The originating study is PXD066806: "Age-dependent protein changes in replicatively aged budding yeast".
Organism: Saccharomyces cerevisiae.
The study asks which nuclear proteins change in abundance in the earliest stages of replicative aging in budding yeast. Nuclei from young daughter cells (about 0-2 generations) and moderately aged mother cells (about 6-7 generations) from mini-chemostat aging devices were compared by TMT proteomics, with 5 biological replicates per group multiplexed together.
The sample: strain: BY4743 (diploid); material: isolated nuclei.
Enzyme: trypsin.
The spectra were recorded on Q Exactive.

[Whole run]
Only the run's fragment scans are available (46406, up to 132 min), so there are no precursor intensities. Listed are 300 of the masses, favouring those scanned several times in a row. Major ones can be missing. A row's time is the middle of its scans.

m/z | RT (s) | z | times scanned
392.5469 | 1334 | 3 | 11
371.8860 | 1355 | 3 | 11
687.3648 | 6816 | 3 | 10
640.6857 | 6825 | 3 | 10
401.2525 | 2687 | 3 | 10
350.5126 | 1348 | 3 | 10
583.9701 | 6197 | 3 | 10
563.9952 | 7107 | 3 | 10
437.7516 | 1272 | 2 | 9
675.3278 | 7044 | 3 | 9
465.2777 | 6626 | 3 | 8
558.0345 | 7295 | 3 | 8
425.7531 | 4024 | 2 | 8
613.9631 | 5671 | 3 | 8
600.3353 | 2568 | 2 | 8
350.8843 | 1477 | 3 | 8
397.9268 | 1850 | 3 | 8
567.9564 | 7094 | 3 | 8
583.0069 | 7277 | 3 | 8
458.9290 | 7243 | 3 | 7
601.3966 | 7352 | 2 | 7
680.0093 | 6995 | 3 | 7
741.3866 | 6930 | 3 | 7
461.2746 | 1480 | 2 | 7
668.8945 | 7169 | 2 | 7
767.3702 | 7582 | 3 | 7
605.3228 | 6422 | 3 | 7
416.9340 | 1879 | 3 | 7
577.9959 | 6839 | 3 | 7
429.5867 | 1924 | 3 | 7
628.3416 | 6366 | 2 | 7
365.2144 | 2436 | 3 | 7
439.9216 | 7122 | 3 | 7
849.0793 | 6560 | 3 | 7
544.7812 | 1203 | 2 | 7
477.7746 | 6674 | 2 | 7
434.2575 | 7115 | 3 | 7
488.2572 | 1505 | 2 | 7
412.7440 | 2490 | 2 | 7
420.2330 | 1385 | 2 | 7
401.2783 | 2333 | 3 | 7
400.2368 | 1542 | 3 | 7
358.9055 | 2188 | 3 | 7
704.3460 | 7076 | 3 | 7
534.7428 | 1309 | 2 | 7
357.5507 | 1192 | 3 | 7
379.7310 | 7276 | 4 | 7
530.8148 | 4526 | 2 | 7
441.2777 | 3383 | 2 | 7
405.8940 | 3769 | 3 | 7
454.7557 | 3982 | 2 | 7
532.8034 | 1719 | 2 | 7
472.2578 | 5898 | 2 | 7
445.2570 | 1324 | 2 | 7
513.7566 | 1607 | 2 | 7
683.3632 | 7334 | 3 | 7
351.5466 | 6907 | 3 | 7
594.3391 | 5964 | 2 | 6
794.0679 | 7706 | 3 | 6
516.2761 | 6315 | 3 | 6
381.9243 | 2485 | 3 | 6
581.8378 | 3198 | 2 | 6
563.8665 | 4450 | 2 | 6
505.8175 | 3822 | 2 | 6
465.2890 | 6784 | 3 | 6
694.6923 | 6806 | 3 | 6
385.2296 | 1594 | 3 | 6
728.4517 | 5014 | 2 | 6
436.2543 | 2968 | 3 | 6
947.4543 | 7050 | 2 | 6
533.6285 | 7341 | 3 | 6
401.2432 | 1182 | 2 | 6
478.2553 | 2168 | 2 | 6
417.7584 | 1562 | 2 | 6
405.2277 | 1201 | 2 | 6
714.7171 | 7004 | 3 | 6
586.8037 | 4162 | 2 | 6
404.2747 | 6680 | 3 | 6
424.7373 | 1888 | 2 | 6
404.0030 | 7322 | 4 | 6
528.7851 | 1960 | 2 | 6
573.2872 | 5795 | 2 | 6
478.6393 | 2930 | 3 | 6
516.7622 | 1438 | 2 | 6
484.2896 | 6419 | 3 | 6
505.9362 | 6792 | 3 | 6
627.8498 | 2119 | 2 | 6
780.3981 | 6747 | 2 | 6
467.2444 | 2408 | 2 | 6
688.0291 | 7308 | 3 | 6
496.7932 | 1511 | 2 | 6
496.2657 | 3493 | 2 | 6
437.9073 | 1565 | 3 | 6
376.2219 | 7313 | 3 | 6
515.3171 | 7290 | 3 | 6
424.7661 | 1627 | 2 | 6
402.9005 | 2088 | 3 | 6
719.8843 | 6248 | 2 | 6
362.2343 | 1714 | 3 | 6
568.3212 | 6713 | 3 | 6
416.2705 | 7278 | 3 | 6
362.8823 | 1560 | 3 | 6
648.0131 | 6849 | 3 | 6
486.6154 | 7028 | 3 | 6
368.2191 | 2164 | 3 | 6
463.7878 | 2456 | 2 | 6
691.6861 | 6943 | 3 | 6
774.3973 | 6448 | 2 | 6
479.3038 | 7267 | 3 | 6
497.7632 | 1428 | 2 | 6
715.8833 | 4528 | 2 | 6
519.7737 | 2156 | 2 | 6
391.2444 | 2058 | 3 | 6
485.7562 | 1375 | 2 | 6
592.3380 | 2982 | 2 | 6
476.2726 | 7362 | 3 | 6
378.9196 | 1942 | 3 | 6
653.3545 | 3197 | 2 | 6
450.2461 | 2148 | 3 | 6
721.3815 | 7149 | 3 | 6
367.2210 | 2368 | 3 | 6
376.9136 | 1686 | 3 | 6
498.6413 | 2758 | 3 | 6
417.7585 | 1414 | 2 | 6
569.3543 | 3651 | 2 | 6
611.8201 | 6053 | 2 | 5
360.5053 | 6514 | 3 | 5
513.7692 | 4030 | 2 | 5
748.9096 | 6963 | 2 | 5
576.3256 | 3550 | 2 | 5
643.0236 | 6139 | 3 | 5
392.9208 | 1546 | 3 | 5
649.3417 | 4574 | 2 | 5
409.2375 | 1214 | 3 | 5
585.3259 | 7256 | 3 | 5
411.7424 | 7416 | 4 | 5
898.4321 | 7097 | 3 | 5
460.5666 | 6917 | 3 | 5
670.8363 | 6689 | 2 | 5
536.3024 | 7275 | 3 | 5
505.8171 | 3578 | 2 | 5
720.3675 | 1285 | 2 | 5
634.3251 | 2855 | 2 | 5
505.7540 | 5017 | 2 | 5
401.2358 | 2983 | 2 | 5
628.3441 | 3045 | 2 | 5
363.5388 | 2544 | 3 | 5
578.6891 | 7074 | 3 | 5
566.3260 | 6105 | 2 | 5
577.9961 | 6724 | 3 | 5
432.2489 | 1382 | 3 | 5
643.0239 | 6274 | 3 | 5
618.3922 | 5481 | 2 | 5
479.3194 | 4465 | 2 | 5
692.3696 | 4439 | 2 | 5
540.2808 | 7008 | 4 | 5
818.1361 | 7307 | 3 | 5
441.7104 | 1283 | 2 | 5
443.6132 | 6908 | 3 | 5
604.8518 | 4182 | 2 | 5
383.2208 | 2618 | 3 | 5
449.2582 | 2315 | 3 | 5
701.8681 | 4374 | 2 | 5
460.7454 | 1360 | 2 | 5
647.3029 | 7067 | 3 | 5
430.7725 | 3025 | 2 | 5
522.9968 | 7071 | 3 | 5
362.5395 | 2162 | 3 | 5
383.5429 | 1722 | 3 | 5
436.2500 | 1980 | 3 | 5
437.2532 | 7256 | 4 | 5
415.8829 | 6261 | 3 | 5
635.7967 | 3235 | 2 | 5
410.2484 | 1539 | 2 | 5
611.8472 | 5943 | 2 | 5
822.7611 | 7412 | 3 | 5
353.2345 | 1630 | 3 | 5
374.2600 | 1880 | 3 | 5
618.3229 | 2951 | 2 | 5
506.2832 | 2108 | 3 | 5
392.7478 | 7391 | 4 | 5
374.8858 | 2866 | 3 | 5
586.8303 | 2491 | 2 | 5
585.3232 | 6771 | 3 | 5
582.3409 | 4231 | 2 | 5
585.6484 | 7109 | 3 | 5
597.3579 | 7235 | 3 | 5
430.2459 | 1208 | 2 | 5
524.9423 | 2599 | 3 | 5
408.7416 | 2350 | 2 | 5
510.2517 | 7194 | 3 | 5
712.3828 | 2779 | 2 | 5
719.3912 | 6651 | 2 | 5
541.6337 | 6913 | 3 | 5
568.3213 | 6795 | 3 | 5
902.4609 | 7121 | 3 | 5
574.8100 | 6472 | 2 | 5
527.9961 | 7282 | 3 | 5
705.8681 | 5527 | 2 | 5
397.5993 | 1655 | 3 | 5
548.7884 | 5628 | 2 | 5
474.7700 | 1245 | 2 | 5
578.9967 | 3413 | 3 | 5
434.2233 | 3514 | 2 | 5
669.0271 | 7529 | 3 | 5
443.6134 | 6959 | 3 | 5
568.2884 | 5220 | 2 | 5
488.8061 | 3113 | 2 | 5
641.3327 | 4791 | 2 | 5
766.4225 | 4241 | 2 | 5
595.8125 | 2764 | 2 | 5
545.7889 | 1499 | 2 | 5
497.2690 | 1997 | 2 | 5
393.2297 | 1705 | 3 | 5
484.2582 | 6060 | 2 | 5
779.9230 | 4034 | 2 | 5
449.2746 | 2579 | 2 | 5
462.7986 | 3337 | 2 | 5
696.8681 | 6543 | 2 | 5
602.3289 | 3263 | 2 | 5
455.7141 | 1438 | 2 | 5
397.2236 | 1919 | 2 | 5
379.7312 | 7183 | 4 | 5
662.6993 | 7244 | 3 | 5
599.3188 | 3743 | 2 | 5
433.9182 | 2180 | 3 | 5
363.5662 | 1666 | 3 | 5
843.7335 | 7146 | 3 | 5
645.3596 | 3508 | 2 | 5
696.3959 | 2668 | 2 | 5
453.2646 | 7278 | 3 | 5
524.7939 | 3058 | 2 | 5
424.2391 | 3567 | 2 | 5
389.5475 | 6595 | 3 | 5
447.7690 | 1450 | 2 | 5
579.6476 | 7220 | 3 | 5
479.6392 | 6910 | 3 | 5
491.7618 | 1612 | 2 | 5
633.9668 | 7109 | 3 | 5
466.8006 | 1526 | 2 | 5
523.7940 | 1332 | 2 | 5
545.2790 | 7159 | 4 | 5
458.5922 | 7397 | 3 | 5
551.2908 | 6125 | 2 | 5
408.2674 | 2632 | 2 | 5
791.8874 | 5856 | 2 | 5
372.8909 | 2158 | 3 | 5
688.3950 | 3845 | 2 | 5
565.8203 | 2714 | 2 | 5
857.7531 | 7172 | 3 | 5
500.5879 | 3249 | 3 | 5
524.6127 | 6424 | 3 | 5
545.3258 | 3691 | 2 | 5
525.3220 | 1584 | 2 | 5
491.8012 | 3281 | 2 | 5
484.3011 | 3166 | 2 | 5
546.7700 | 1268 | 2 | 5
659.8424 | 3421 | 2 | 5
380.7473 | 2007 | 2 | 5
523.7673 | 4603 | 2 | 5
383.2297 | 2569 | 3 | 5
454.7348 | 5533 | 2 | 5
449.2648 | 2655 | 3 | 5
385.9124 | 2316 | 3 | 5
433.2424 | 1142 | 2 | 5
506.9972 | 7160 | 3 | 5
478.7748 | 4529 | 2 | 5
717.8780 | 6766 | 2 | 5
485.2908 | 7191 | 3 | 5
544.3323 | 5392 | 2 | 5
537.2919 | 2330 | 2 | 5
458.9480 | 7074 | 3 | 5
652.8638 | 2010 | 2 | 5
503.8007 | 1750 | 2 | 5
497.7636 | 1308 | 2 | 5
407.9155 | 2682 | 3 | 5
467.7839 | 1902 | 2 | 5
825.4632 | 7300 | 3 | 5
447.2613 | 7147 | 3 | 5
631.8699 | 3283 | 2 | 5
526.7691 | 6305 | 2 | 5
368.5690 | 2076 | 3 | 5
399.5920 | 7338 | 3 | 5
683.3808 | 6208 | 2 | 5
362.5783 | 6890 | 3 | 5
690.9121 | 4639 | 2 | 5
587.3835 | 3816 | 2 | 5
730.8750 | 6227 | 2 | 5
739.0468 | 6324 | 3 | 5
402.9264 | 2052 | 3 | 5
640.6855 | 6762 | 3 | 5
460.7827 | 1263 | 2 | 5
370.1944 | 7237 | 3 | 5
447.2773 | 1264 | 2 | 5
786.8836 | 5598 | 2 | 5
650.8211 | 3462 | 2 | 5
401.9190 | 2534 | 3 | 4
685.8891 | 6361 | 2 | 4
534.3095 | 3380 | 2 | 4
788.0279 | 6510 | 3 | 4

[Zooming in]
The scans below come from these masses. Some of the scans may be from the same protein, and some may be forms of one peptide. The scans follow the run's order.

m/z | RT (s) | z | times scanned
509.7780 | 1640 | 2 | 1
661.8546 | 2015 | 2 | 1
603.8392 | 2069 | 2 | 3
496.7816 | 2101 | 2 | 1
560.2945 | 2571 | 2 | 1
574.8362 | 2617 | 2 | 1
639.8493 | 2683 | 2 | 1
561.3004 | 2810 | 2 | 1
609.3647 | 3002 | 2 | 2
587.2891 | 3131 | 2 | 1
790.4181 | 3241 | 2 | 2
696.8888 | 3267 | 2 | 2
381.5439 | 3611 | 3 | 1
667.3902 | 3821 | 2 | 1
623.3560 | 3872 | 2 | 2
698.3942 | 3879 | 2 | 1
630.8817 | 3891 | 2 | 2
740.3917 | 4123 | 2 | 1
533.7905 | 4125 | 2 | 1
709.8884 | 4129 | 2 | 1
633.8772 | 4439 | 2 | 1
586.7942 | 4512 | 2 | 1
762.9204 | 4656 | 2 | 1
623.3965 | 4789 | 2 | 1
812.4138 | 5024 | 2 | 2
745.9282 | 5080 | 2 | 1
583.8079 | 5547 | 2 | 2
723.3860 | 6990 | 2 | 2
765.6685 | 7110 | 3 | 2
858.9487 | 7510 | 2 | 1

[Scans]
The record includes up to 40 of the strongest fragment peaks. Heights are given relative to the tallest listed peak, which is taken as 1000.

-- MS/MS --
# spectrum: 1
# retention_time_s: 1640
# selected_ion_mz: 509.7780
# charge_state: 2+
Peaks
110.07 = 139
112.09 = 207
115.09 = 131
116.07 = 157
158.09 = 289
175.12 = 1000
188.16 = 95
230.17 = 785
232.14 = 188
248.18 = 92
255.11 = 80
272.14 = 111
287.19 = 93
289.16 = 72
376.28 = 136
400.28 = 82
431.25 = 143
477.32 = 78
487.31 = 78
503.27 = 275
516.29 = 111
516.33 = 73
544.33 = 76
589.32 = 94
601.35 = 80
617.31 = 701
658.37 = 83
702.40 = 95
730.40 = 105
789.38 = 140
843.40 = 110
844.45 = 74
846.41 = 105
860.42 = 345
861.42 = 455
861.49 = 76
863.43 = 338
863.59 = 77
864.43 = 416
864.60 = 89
Leading candidate: (+229.16)-SNINEGR (very strong)
Marked peaks: 112.09 -> imm(R-17), 158.09 -> y1-17, 175.12 -> y1, 230.17 -> whole tag, 232.14 -> y2, 431.25 -> b2, 516.33 -> a3, 544.33 -> b3, 658.37 -> b4

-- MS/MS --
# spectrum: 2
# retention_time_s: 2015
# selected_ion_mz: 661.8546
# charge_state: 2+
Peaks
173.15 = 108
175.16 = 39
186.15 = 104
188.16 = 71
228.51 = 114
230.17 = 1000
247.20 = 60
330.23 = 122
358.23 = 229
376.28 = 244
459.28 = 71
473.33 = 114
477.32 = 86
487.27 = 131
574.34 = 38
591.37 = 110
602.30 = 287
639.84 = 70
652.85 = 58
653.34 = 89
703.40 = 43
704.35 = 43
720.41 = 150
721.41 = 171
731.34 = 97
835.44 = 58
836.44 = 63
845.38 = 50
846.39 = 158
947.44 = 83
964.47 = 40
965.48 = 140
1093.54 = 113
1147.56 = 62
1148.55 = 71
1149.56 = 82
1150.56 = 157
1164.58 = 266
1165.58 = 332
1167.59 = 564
Leading candidate: (+229.16)-QEDENTK(+229.16) isolated at M+1 (very strong)
Marked peaks: 230.17 -> whole tag, 330.23 -> a1, 358.23 -> b1, 376.28 -> y1, 459.28 -> a2, 477.32 -> y2, 487.27 -> b2, 574.34 -> y3-17, 591.37 -> y3, 602.30 -> b3, 720.41 -> y4, 721.41 -> y4 13C, 731.34 -> b4, 835.44 -> y5, 836.44 -> y5 13C, 845.38 -> b5, 846.39 -> b5 13C

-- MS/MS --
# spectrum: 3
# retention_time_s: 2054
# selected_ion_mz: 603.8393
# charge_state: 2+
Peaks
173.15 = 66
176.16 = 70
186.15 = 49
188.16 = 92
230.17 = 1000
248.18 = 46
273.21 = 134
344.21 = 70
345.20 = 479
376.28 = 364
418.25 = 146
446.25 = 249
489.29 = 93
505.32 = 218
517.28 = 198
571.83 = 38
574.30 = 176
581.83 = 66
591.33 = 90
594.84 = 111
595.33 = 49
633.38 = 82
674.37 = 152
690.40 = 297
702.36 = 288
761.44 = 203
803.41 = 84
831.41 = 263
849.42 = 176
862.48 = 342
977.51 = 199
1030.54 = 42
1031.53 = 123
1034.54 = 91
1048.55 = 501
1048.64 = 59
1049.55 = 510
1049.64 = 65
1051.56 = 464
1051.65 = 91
Leading candidate: (+229.16)-DTAGQEK(+229.16) (very strong)
Marked peaks: 230.17 -> whole tag, 345.20 -> b1, 376.28 -> y1, 418.25 -> a2, 446.25 -> b2, 489.29 -> a3, 505.32 -> y2, 517.28 -> b3, 574.30 -> b4, 594.84 -> precursor-18^2+, 595.33 -> precursor-17^2+, 633.38 -> y3, 674.37 -> a5, 690.40 -> y4, 702.36 -> b5, 761.44 -> y5, 803.41 -> a6, 831.41 -> b6, 862.48 -> y6

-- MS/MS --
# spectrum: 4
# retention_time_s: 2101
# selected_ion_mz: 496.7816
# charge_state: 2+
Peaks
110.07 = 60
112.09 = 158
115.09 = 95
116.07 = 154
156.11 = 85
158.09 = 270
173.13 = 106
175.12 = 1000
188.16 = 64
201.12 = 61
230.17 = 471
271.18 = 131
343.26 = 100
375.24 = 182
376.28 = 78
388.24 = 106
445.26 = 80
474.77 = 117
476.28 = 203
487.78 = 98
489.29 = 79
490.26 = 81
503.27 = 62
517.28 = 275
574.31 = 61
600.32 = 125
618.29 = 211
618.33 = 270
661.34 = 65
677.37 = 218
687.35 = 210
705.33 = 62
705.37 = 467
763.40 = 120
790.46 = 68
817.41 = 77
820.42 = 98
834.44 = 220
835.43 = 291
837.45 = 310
Leading candidate: (+229.16)-GTETSLR (strong)
Marked peaks: 112.09 -> imm(R-17), 158.09 -> y1-17, 173.13 -> internal-SL-28, 175.12 -> y1, 201.12 -> internal-SL, 230.17 -> whole tag, 271.18 -> y2-17, 375.24 -> y3, 388.24 -> b2, 476.28 -> y4, 487.78 -> precursor-18^2+, 489.29 -> a3, 517.28 -> b3, 600.32 -> b4-18, 618.33 -> b4, 677.37 -> a5, 687.35 -> b5-18, 705.37 -> b5

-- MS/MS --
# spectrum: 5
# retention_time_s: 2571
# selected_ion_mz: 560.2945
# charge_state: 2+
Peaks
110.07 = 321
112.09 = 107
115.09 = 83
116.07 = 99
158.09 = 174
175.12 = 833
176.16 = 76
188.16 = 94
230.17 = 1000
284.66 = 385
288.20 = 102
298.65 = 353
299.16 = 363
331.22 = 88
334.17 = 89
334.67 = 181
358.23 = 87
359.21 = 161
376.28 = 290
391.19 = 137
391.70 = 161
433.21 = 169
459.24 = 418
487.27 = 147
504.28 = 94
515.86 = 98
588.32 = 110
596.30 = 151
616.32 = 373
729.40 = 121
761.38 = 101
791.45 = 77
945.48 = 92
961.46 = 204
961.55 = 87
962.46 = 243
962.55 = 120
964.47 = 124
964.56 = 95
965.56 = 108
Leading candidate: (+229.16)-EQELTDR (strong)
Marked peaks: 112.09 -> imm(R-17), 158.09 -> y1-17, 175.12 -> y1, 230.17 -> whole tag, 331.22 -> a1, 359.21 -> b1, 391.19 -> y3, 487.27 -> b2, 504.28 -> y4, 588.32 -> a3, 616.32 -> b3, 729.40 -> b4, 761.38 -> y6, 945.48 -> b6

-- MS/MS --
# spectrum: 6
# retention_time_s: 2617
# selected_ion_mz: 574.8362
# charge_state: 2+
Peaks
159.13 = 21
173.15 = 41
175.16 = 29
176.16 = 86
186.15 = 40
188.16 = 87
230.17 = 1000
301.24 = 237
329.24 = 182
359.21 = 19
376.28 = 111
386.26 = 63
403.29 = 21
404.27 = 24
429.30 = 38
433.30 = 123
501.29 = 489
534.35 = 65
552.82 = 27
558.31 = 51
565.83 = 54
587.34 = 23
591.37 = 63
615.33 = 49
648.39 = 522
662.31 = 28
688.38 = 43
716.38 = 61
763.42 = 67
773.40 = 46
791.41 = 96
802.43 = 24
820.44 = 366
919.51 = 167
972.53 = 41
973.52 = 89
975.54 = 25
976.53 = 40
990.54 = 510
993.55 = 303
Leading candidate: (+229.16)-VGDGGTGK(+229.16) (very strong)
Marked peaks: 230.17 -> whole tag, 301.24 -> a1, 329.24 -> b1, 376.28 -> y1, 386.26 -> b2, 433.30 -> y2, 501.29 -> b3, 534.35 -> y3, 558.31 -> b4, 565.83 -> precursor-18^2+, 587.34 -> a5, 591.37 -> y4, 615.33 -> b5, 648.39 -> y5, 688.38 -> a6, 716.38 -> b6, 763.42 -> y6, 773.40 -> b7, 802.43 -> y7-18, 820.44 -> y7

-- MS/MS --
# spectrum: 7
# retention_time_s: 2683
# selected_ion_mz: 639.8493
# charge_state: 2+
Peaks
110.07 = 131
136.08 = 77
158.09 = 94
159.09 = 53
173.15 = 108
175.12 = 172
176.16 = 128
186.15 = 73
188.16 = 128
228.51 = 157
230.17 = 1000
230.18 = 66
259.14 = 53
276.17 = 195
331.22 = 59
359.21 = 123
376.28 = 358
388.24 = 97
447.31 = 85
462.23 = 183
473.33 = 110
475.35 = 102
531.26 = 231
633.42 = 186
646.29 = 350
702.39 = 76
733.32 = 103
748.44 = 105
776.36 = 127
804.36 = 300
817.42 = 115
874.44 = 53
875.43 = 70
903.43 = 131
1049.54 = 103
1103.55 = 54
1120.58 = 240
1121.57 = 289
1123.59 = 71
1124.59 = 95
Leading candidate: (+229.16)-GEDDSAVK(+229.16) (very strong)
Marked peaks: 230.17 -> whole tag, 376.28 -> y1, 388.24 -> a2, 475.35 -> y2, 531.26 -> b3, 633.42 -> y4, 646.29 -> b4, 733.32 -> b5, 748.44 -> y5, 776.36 -> a6, 804.36 -> b6, 875.43 -> a7, 903.43 -> b7

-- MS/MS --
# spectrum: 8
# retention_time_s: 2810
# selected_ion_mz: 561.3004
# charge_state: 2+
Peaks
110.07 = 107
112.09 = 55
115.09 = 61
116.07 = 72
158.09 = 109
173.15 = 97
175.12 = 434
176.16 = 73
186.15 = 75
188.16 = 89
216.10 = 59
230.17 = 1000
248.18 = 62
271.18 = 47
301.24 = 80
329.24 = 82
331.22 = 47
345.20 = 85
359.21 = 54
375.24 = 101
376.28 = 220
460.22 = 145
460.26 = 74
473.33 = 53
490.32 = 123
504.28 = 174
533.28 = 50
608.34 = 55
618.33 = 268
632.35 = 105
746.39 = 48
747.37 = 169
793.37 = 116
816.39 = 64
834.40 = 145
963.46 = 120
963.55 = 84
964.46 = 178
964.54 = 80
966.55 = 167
Leading candidate: (+229.16)-VSSDESLR (very strong)
Marked peaks: 112.09 -> imm(R-17), 158.09 -> y1-17, 175.12 -> y1, 230.17 -> whole tag, 271.18 -> y2-17, 301.24 -> a1, 329.24 -> b1, 375.24 -> y3, 504.28 -> y4, 618.33 -> b4, 747.37 -> b5, 793.37 -> y7, 816.39 -> b6-18, 834.40 -> b6

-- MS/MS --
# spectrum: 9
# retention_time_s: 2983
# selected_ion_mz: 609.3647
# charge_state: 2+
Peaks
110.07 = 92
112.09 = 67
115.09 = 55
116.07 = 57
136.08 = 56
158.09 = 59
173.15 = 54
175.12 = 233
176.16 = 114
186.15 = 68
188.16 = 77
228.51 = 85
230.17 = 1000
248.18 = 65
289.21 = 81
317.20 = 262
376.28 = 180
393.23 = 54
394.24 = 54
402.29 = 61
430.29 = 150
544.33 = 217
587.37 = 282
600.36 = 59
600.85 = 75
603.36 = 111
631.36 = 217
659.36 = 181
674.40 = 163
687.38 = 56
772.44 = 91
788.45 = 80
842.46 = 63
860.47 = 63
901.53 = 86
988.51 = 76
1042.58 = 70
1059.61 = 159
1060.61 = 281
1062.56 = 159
Leading candidate: (+229.16)-SLNSPNK(+229.16) (moderate)
Marked peaks: 230.17 -> whole tag, 289.21 -> a1, 317.20 -> b1, 376.28 -> y1, 402.29 -> a2, 430.29 -> b2, 544.33 -> b3, 587.37 -> y3, 600.36 -> precursor-18^2+, 600.85 -> precursor-17^2+, 603.36 -> a4, 631.36 -> b4, 674.40 -> y4, 788.45 -> y5, 842.46 -> b6, 901.53 -> y6

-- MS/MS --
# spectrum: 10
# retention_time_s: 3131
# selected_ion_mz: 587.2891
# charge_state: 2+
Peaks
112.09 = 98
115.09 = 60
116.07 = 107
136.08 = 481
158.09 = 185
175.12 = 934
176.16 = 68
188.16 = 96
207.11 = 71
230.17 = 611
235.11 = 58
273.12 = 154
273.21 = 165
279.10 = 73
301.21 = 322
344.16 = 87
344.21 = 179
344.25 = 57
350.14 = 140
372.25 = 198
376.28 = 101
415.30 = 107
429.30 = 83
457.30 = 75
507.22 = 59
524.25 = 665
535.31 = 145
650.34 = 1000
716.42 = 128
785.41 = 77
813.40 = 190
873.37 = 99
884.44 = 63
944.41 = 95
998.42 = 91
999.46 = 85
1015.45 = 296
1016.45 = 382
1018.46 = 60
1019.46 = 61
Leading candidate: (+229.16)-AAYDYADR (very strong)
Marked peaks: 112.09 -> imm(R-17), 136.08 -> imm(Y), 158.09 -> y1-17, 175.12 -> y1, 207.11 -> internal-AY-28, 230.17 -> whole tag, 235.11 -> internal-AY, 273.12 -> y2-17, 273.21 -> a1, 279.10 -> internal-YD, 301.21 -> b1, 344.16 -> y3-17, 344.25 -> a2, 350.14 -> internal-AYD, 372.25 -> b2, 507.22 -> y4-17, 524.25 -> y4, 535.31 -> b3, 650.34 -> b4, 785.41 -> a5, 813.40 -> b5, 873.37 -> y7, 884.44 -> b6, 999.46 -> b7

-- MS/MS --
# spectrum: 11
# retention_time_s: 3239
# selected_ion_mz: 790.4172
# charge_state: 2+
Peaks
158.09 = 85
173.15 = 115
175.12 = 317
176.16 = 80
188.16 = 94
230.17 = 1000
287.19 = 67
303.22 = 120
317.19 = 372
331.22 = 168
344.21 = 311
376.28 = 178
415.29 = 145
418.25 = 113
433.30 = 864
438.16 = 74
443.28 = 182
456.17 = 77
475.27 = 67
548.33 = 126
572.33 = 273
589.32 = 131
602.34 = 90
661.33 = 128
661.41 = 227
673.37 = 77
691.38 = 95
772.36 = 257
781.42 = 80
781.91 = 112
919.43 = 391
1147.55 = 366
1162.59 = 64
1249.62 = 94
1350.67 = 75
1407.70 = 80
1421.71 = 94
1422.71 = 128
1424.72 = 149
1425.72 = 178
Leading candidate: (+229.16)-DSVC(+57.02)DILN(+0.98)GK(+229.16) (weak)
Marked peaks: 230.17 -> whole tag, 376.28 -> y1, 415.29 -> y2-18, 433.30 -> y2, 548.33 -> y3, 661.41 -> y4, 781.42 -> precursor-18^2+, 781.91 -> precursor-17^2+, 919.43 -> b6, 1147.55 -> b8

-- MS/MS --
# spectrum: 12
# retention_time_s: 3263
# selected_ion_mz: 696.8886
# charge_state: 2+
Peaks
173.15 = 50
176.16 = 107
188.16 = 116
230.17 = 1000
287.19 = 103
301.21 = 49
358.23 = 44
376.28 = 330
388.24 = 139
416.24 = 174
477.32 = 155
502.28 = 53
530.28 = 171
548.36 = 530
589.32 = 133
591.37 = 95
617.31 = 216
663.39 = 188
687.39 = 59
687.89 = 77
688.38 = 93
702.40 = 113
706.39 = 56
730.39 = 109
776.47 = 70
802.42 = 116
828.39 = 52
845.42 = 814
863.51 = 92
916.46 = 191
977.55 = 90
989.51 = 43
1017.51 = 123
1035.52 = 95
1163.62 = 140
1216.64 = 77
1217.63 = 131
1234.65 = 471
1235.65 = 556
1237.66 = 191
Leading candidate: (+229.16)-AGLTDDSQK(+229.16) (strong)
Marked peaks: 230.17 -> whole tag, 301.21 -> b1, 358.23 -> b2, 376.28 -> y1, 591.37 -> y3, 687.39 -> b5, 687.89 -> precursor-18^2+, 688.38 -> precursor-17^2+, 706.39 -> y4, 802.42 -> b6, 989.51 -> a8, 1017.51 -> b8

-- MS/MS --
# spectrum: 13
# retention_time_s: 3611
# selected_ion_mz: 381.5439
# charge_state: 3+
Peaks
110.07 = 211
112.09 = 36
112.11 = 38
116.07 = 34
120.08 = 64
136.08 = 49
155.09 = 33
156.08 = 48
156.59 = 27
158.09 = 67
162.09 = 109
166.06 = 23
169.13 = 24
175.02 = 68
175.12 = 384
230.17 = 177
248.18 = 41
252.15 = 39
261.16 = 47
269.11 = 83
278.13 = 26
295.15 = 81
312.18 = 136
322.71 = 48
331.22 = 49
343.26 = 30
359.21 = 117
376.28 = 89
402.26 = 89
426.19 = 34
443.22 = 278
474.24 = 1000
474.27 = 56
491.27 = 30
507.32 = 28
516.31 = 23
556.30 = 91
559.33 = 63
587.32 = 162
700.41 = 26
Leading candidate: (+229.16)-EDILMHR (very strong)
Marked peaks: 110.07 -> imm(H), 112.09 -> imm(R-17), 156.59 -> y2^2+, 158.09 -> y1-17, 175.12 -> y1, 230.17 -> whole tag, 269.11 -> internal-MH, 295.15 -> y2-17, 312.18 -> y2, 331.22 -> a1, 359.21 -> b1, 426.19 -> y3-17, 443.22 -> y3, 474.24 -> b2, 556.30 -> y4, 559.33 -> a3, 587.32 -> b3, 700.41 -> b4

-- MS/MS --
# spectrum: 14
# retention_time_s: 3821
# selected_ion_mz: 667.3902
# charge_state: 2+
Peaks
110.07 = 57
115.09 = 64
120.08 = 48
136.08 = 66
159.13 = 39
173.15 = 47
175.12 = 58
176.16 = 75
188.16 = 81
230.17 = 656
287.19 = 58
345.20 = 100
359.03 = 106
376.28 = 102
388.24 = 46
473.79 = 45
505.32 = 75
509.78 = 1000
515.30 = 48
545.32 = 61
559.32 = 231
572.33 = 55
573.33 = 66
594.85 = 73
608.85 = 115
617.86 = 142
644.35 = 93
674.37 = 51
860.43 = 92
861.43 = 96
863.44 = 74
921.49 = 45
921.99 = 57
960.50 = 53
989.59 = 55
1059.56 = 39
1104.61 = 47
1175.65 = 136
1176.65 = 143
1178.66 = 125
Leading candidate: (+229.16)-GLDESGVAK(+229.16) (moderate); (+229.16)-DLGNSLEK(+229.16) (very weak)
Marked peaks (top candidate): 230.17 -> whole tag, 287.19 -> b1, 376.28 -> y1, 515.30 -> b3, 644.35 -> b4

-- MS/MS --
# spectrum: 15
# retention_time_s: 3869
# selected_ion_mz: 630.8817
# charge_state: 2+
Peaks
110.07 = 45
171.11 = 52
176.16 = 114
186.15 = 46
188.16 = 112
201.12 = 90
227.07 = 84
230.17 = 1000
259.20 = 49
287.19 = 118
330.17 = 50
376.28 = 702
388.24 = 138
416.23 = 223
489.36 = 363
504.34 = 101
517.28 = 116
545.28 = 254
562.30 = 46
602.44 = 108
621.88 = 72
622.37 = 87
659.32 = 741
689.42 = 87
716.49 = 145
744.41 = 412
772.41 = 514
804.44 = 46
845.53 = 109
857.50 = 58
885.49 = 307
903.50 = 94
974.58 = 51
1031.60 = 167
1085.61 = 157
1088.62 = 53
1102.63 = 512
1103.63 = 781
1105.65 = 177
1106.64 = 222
Leading candidate: (+229.16)-GEENIIK(+229.16) (strong); (+229.16)-GEENLIK(+229.16) (very weak)
Marked peaks (top candidate): 230.17 -> whole tag, 259.20 -> a1, 287.19 -> b1, 376.28 -> y1, 388.24 -> a2, 416.23 -> b2, 489.36 -> y2, 517.28 -> a3, 545.28 -> b3, 602.44 -> y3, 621.88 -> precursor-18^2+, 622.37 -> precursor-17^2+, 659.32 -> b4, 716.49 -> y4, 744.41 -> a5, 772.41 -> b5, 845.53 -> y5, 857.50 -> a6, 885.49 -> b6, 974.58 -> y6

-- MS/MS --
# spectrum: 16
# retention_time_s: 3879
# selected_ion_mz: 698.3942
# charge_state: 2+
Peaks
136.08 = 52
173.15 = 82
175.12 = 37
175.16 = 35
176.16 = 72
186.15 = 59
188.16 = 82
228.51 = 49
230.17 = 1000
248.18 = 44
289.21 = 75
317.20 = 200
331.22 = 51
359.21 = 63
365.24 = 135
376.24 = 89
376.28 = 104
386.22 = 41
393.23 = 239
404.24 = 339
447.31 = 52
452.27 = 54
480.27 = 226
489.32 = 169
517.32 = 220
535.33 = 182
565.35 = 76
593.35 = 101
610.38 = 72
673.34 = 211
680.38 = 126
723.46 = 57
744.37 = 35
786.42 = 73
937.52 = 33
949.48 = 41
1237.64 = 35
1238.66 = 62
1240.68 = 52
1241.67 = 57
Leading candidate: (+229.16)-EQADIYAK(+229.16) (very strong)
Marked peaks: 136.08 -> imm(Y), 230.17 -> whole tag, 331.22 -> a1, 359.21 -> b1, 376.28 -> y1, 447.31 -> y2, 593.35 -> y3-17, 610.38 -> y3, 673.34 -> b4, 723.46 -> y4, 786.42 -> b5, 949.48 -> b6

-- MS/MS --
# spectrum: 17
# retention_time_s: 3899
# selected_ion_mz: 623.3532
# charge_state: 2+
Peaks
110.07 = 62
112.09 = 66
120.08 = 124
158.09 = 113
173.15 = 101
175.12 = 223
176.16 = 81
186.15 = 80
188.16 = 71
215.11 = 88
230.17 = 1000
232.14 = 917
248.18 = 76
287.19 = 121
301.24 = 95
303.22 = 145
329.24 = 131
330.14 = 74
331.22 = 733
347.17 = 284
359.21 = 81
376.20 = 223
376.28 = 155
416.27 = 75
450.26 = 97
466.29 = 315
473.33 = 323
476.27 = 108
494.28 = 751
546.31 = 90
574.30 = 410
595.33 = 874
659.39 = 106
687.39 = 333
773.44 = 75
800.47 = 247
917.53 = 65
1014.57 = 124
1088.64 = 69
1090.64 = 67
Leading candidate: (+229.16)-GTGEILVN(+0.98)GR (very strong)
Marked peaks: 112.09 -> imm(R-17), 158.09 -> y1-17, 175.12 -> y1, 215.11 -> y2-17, 230.17 -> whole tag, 232.14 -> y2, 287.19 -> b1, 330.14 -> y3-17, 347.17 -> y3, 546.31 -> a4, 574.30 -> b4, 659.39 -> a5, 687.39 -> b5, 800.47 -> b6, 1014.57 -> b8

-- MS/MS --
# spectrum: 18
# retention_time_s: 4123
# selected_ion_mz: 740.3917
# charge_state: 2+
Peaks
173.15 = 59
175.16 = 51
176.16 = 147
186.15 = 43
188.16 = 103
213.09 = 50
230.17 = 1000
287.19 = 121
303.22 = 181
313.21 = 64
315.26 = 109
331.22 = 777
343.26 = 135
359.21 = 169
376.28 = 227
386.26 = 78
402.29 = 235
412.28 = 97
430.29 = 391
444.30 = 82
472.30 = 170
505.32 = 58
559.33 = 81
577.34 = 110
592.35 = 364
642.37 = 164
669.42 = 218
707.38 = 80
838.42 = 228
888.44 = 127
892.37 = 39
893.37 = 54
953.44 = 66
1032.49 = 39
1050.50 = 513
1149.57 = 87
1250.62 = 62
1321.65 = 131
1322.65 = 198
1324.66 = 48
Leading candidate: (+229.16)-TVPDMDSEK(+229.16) (very strong)
Marked peaks: 213.09 -> internal-PD, 230.17 -> whole tag, 303.22 -> a1, 331.22 -> b1, 376.28 -> y1, 402.29 -> a2, 412.28 -> b2-18, 430.29 -> b2, 505.32 -> y2, 592.35 -> y3, 642.37 -> b4, 707.38 -> y4, 838.42 -> y5, 888.44 -> b6, 953.44 -> y6, 1032.49 -> y7-18, 1050.50 -> y7, 1149.57 -> y8

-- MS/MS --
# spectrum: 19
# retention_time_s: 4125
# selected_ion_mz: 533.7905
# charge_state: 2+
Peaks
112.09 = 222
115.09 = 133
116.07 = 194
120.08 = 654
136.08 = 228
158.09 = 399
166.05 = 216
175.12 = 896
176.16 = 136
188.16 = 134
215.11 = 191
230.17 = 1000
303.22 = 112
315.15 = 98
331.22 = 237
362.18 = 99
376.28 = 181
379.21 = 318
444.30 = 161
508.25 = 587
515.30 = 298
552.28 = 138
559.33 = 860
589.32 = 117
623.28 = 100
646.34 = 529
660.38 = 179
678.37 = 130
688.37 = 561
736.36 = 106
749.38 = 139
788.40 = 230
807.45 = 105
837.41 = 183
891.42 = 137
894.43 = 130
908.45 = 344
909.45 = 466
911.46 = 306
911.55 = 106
Leading candidate: (+229.16)-TLDEFGR (very strong)
Marked peaks: 112.09 -> imm(R-17), 120.08 -> imm(F), 158.09 -> y1-17, 175.12 -> y1, 215.11 -> y2-17, 230.17 -> whole tag, 303.22 -> a1, 331.22 -> b1, 362.18 -> y3-17, 379.21 -> y3, 444.30 -> b2, 508.25 -> y4, 559.33 -> b3, 623.28 -> y5, 660.38 -> a4, 688.37 -> b4, 736.36 -> y6

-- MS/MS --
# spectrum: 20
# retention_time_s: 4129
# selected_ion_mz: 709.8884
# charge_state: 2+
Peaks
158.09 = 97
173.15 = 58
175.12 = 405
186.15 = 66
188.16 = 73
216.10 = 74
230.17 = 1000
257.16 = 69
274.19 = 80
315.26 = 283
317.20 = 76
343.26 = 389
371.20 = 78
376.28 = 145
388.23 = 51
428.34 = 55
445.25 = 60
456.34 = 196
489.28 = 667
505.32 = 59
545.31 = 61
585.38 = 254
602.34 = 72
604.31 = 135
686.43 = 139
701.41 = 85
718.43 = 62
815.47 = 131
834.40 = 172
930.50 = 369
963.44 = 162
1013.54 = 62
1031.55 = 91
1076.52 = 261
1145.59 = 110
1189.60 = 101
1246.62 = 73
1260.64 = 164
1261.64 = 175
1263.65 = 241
Leading candidate: (+229.16)-LIETEDTNVR (very strong)
Marked peaks: 158.09 -> y1-17, 175.12 -> y1, 216.10 -> internal-TN, 230.17 -> whole tag, 257.16 -> y2-17, 274.19 -> y2, 315.26 -> a1, 343.26 -> b1, 371.20 -> y3-17, 388.23 -> y3, 428.34 -> a2, 456.34 -> b2, 489.28 -> y4, 585.38 -> b3, 604.31 -> y5, 686.43 -> b4, 815.47 -> b5, 834.40 -> y7, 930.50 -> b6, 963.44 -> y8, 1013.54 -> b7-18, 1031.55 -> b7, 1076.52 -> y9, 1145.59 -> b8

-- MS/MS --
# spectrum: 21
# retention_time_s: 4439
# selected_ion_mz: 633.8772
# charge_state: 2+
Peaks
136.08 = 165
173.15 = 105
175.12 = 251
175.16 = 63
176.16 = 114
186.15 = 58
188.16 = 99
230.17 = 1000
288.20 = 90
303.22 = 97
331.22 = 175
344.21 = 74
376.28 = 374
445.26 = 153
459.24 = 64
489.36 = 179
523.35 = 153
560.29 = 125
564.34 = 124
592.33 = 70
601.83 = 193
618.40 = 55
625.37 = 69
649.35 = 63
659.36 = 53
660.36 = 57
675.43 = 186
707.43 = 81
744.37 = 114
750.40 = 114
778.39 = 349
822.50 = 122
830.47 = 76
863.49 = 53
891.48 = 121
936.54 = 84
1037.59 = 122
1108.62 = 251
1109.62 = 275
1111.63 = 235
Leading candidate: (+229.16)-TNFGEIK(+229.16) (very strong)
Marked peaks: 230.17 -> whole tag, 303.22 -> a1, 331.22 -> b1, 376.28 -> y1, 445.26 -> b2, 489.36 -> y2, 564.34 -> a3, 592.33 -> b3, 618.40 -> y3, 625.37 -> precursor-17^2+, 649.35 -> b4, 675.43 -> y4, 750.40 -> a5, 778.39 -> b5, 822.50 -> y5, 863.49 -> a6, 891.48 -> b6, 936.54 -> y6

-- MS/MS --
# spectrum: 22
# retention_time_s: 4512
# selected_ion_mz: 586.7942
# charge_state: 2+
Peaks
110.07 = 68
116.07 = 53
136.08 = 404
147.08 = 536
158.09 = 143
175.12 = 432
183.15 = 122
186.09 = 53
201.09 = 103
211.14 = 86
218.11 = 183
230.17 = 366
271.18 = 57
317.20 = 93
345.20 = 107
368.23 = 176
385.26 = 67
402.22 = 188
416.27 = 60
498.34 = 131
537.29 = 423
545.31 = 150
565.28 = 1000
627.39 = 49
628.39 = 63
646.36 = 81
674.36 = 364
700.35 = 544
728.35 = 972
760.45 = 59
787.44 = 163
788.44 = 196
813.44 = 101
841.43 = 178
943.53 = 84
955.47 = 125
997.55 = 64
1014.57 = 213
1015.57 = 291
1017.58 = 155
Leading candidate: (+229.16)-DGYYINAQ (very strong)
Marked peaks: 136.08 -> imm(Y), 147.08 -> y1, 158.09 -> internal-NA-28, 186.09 -> internal-NA, 201.09 -> y2-17, 218.11 -> y2, 230.17 -> whole tag, 317.20 -> a1, 345.20 -> b1, 402.22 -> b2, 537.29 -> a3, 565.28 -> b3, 700.35 -> a4, 728.35 -> b4, 813.44 -> a5, 841.43 -> b5, 955.47 -> b6

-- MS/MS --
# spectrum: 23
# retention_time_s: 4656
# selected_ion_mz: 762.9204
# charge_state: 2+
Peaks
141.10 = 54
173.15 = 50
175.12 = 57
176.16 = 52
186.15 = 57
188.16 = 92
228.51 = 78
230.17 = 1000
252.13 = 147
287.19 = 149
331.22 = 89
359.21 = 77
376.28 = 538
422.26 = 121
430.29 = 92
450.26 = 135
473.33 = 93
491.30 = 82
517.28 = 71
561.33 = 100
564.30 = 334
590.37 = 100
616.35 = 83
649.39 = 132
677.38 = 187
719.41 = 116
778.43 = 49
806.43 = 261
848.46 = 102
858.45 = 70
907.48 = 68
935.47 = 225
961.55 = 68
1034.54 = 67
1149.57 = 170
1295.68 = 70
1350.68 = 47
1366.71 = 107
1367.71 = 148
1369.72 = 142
Leading candidate: (+229.16)-GYNIEEVDK(+229.16) (very strong)
Marked peaks: 230.17 -> whole tag, 287.19 -> b1, 376.28 -> y1, 422.26 -> a2, 450.26 -> b2, 491.30 -> y2, 564.30 -> b3, 590.37 -> y3, 649.39 -> a4, 677.38 -> b4, 719.41 -> y4, 778.43 -> a5, 806.43 -> b5, 848.46 -> y5, 907.48 -> a6, 935.47 -> b6, 961.55 -> y6, 1034.54 -> b7, 1149.57 -> b8

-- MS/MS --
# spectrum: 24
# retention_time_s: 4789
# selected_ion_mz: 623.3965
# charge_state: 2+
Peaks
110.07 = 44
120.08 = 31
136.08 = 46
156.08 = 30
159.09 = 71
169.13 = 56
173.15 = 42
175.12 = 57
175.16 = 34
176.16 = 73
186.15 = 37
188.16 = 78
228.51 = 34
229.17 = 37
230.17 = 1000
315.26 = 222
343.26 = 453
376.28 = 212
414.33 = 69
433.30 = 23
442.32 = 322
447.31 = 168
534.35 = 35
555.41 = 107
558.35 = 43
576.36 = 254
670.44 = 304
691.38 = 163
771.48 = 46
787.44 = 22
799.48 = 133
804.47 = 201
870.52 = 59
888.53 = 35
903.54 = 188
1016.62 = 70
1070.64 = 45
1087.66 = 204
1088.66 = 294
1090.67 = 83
Leading candidate: (+229.16)-LVIDEAK(+229.16) (very strong)
Marked peaks: 230.17 -> whole tag, 315.26 -> a1, 343.26 -> b1, 376.28 -> y1, 414.33 -> a2, 442.32 -> b2, 447.31 -> y2, 555.41 -> b3, 558.35 -> y3-18, 576.36 -> y3, 670.44 -> b4, 691.38 -> y4, 771.48 -> a5, 787.44 -> y5-17, 799.48 -> b5, 804.47 -> y5, 870.52 -> b6, 903.54 -> y6

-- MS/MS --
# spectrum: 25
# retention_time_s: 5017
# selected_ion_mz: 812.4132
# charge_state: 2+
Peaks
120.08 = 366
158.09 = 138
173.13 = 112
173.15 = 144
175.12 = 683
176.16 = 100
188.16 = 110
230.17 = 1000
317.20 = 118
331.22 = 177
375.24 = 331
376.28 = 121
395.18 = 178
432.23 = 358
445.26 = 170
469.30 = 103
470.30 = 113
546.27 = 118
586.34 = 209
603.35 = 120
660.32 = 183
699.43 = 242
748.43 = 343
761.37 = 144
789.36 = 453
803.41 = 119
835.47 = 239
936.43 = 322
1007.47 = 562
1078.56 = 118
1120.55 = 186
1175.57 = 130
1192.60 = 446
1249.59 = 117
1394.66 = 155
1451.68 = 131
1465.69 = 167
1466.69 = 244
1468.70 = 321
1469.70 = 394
Leading candidate: (+229.16)-SDNNEFAIESIR (very strong)
Marked peaks: 120.08 -> imm(F), 158.09 -> y1-17, 175.12 -> y1, 230.17 -> whole tag, 317.20 -> b1, 375.24 -> y3, 432.23 -> b2, 546.27 -> b3, 660.32 -> b4, 761.37 -> a5, 789.36 -> b5, 803.41 -> precursor-18^2+, 835.47 -> y7, 936.43 -> b6, 1007.47 -> b7, 1078.56 -> y9, 1120.55 -> b8, 1175.57 -> y10-17, 1192.60 -> y10, 1249.59 -> b9

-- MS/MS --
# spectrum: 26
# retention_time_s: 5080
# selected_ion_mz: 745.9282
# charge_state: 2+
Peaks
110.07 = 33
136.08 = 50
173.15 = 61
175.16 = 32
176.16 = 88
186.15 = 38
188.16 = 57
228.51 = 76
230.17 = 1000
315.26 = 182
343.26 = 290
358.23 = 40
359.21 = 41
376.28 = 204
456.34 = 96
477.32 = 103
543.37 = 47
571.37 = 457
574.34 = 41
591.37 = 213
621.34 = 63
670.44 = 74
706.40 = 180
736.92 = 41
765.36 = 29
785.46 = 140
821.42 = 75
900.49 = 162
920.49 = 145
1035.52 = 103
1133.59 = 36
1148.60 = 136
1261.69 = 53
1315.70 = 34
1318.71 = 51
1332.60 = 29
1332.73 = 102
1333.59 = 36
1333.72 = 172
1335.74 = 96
Leading candidate: (+229.16)-LLDVDDNTK(+229.16) (very strong)
Marked peaks: 230.17 -> whole tag, 315.26 -> a1, 343.26 -> b1, 376.28 -> y1, 456.34 -> b2, 477.32 -> y2, 543.37 -> a3, 571.37 -> b3, 574.34 -> y3-17, 591.37 -> y3, 670.44 -> b4, 706.40 -> y4, 736.92 -> precursor-18^2+, 785.46 -> b5, 821.42 -> y5, 900.49 -> b6, 920.49 -> y6, 1035.52 -> y7, 1148.60 -> y8

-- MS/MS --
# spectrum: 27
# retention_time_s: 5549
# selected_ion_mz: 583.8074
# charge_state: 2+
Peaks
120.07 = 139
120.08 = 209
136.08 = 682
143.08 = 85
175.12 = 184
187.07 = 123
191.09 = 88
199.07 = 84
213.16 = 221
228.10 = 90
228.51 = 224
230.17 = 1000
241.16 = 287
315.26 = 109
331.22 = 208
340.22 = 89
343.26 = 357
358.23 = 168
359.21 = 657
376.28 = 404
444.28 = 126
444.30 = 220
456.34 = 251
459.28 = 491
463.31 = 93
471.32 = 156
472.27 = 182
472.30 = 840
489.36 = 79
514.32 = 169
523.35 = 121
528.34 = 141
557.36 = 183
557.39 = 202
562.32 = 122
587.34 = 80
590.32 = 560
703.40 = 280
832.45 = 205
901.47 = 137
Leading candidate: none found

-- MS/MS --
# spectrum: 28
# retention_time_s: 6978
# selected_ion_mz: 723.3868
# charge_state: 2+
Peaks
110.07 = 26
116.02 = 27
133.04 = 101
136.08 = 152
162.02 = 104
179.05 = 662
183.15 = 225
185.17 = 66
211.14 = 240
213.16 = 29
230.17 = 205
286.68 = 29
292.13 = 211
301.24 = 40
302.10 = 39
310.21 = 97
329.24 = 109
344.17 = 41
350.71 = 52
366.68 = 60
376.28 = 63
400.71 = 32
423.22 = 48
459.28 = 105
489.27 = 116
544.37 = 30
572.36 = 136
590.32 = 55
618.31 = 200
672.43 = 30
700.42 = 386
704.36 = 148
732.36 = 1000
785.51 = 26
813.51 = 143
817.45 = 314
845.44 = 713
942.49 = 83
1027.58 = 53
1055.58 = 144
Leading candidate: (+229.16)-VC(+57.02)ENIPIVLC(+57.02) (very strong)
Marked peaks: 133.04 -> imm(C(cam)), 179.05 -> y1, 183.15 -> internal-IP-28, 185.17 -> internal-IV-28, 211.14 -> internal-IP, 213.16 -> internal-IV, 230.17 -> whole tag, 292.13 -> y2, 301.24 -> a1, 310.21 -> internal-PIV, 329.24 -> b1, 489.27 -> b2, 590.32 -> a3, 618.31 -> b3, 704.36 -> a4, 732.36 -> b4, 817.45 -> a5, 845.44 -> b5, 942.49 -> b6, 1027.58 -> a7, 1055.58 -> b7

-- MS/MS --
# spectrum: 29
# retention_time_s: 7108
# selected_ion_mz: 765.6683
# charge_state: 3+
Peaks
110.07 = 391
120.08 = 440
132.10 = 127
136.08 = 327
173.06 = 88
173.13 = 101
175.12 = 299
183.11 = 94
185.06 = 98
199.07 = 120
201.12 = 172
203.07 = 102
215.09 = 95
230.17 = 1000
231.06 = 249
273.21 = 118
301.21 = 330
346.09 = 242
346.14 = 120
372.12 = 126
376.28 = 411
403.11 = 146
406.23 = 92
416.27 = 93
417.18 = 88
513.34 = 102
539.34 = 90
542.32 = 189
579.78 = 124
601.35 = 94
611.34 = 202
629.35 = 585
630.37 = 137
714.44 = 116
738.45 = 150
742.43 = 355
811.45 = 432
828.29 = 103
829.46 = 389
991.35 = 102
Leading candidate: (+229.16)-APGSSLSIGDDDIDDDDDMI (strong)
Marked peaks: 132.10 -> y1, 230.17 -> whole tag, 273.21 -> a1, 301.21 -> b1, 346.09 -> internal-DDD, 403.11 -> internal-GDDD, 542.32 -> b4, 601.35 -> a5, 611.34 -> b5-18, 629.35 -> b5, 714.44 -> a6, 742.43 -> b6, 811.45 -> b7-18, 829.46 -> b7

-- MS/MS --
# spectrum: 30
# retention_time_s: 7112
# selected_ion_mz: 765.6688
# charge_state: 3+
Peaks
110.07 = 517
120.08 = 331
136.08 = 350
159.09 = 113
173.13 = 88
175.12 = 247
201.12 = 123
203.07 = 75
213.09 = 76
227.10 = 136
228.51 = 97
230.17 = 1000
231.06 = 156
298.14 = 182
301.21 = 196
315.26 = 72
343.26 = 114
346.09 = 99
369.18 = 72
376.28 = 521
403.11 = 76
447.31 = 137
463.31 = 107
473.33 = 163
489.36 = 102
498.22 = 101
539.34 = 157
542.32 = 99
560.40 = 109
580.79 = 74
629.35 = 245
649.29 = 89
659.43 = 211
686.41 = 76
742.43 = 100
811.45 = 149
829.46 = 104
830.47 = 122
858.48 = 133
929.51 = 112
The same precursor as scan 29 and at about the same time. Shared peaks include that scan's b1, b4, b5, b6 and b7.
Leading candidate: (+229.16)-APGSSLSIGDDDIDDDDDMI (strong)
Marked peaks: 230.17 -> whole tag, 301.21 -> b1, 542.32 -> b4, 629.35 -> b5, 742.43 -> b6, 811.45 -> b7-18, 829.46 -> b7

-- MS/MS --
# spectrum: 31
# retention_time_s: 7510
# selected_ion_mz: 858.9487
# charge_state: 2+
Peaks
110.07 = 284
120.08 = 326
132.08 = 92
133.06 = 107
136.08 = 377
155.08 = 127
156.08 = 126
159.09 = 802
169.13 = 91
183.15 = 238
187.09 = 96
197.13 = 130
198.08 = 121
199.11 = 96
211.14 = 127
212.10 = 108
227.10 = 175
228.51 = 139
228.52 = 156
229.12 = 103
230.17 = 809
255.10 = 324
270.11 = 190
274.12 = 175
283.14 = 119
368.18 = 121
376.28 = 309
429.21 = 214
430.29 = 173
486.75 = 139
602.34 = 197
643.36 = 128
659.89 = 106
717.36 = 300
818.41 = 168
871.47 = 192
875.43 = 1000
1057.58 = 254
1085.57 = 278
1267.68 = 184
Leading candidate: (+229.16)-GVTDDTGPLLSWIN (strong)
Marked peaks: 133.06 -> y1, 159.09 -> imm(W), 229.12 -> y2-17, 230.17 -> whole tag, 602.34 -> b4, 717.36 -> b5, 818.41 -> b6, 875.43 -> b7, 1057.58 -> a9, 1085.57 -> b9, 1267.68 -> b11-18

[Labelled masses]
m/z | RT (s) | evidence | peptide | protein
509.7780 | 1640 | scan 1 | (+229.16)-SNINEGR | ARO3
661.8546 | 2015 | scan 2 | (+229.16)-QEDENTK(+229.16) isolated at M+1 | NOP12
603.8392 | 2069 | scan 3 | (+229.16)-DTAGQEK(+229.16) | GSP1 (or a close relative)
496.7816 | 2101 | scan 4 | (+229.16)-GTETSLR | RVB1
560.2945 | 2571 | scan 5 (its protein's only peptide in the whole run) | (+229.16)-EQELTDR | TYR1 (rests on one peptide)
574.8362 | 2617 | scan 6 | (+229.16)-VGDGGTGK(+229.16) | GSP1 (or a close relative)
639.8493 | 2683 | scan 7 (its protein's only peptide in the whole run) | (+229.16)-GEDDSAVK(+229.16) | AMS1 (rests on one peptide)
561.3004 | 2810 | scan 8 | (+229.16)-VSSDESLR | DUG1
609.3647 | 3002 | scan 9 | (+229.16)-SLNSPNK(+229.16) (uncertain) | DUG1, if the peptide is right
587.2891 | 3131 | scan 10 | (+229.16)-AAYDYADR | ARO3
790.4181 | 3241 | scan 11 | (+229.16)-DSVC(+57.02)DILN(+0.98)GK(+229.16) (only a guess) | ARO3, if the peptide is right
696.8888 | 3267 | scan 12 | (+229.16)-AGLTDDSQK(+229.16) | ARO3
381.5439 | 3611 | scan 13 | (+229.16)-EDILMHR | DUG1
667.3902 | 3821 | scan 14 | (+229.16)-GLDESGVAK(+229.16) (uncertain) | RVB1, if the peptide is right
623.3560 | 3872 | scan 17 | (+229.16)-GTGEILVN(+0.98)GR | MRPS9
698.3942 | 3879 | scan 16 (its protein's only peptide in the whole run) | (+229.16)-EQADIYAK(+229.16) | ARP7 (rests on one peptide)
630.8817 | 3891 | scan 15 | (+229.16)-GEENIIK(+229.16) | ARO3 (or a close relative)
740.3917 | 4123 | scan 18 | (+229.16)-TVPDMDSEK(+229.16) | DUG1
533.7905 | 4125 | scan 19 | (+229.16)-TLDEFGR | MRPS9
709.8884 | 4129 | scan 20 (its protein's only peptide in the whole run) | (+229.16)-LIETEDTNVR | ERG27 (rests on one peptide)
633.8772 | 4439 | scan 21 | (+229.16)-TNFGEIK(+229.16) | GSP1 (or a close relative)
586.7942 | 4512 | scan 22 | (+229.16)-DGYYINAQ | GSP1 (or a close relative)
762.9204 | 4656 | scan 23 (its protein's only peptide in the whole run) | (+229.16)-GYNIEEVDK(+229.16) | MRPS28 (rests on one peptide)
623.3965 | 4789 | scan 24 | (+229.16)-LVIDEAK(+229.16) | DUG1
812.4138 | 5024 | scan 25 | (+229.16)-SDNNEFAIESIR | NOP12
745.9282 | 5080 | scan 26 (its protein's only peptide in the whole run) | (+229.16)-LLDVDDNTK(+229.16) | SSP120 (rests on one peptide)
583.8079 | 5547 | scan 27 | unknown | -
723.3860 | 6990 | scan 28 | (+229.16)-VC(+57.02)ENIPIVLC(+57.02) | GSP1 (or a close relative)
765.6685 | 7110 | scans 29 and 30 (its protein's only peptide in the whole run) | (+229.16)-APGSSLSIGDDDIDDDDDMI | TVP15 (rests on one peptide)
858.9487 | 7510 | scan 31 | (+229.16)-GVTDDTGPLLSWIN | DUG1

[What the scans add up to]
- Scans 1, 10, 12 and 15: 4 peptides of Phospho-2-dehydro-3-deoxyheptonate aldolase, phenylalanine-inhibited (ARO3, P14843). These scans cover residues 41-47, 77-84, 265-273 and 316-322 of its 370 residues. 1 of the peptides could also come from a close relative. Scan 11 may belong here too.
- Scans 2 and 25: 2 peptides of Nucleolar protein 12 (NOP12, Q08208). These scans cover residues 196-207 and 349-355 of its 459 residues.
- Scans 3, 6, 21, 22 and 28: 5 peptides of GTP-binding nuclear protein GSP1/CNR1 (GSP1, P32835). These scans cover residues 18-25, 56-62, 67-73, 79-86 and 113-122 of its 219 residues. Each could also come from a close relative.
- Scans 8, 13, 18, 24 and 31: 5 peptides of Cys-Gly metallodipeptidase DUG1 (DUG1, P43616). These scans cover residues 32-39, 121-127, 134-147, 307-313 and 349-357 of its 481 residues. Scan 9 may belong here too.
- Scans 17 and 19: 2 peptides of Small ribosomal subunit protein uS9m (MRPS9, P38120). These scans cover residues 147-153 and 172-181 of its 278 residues.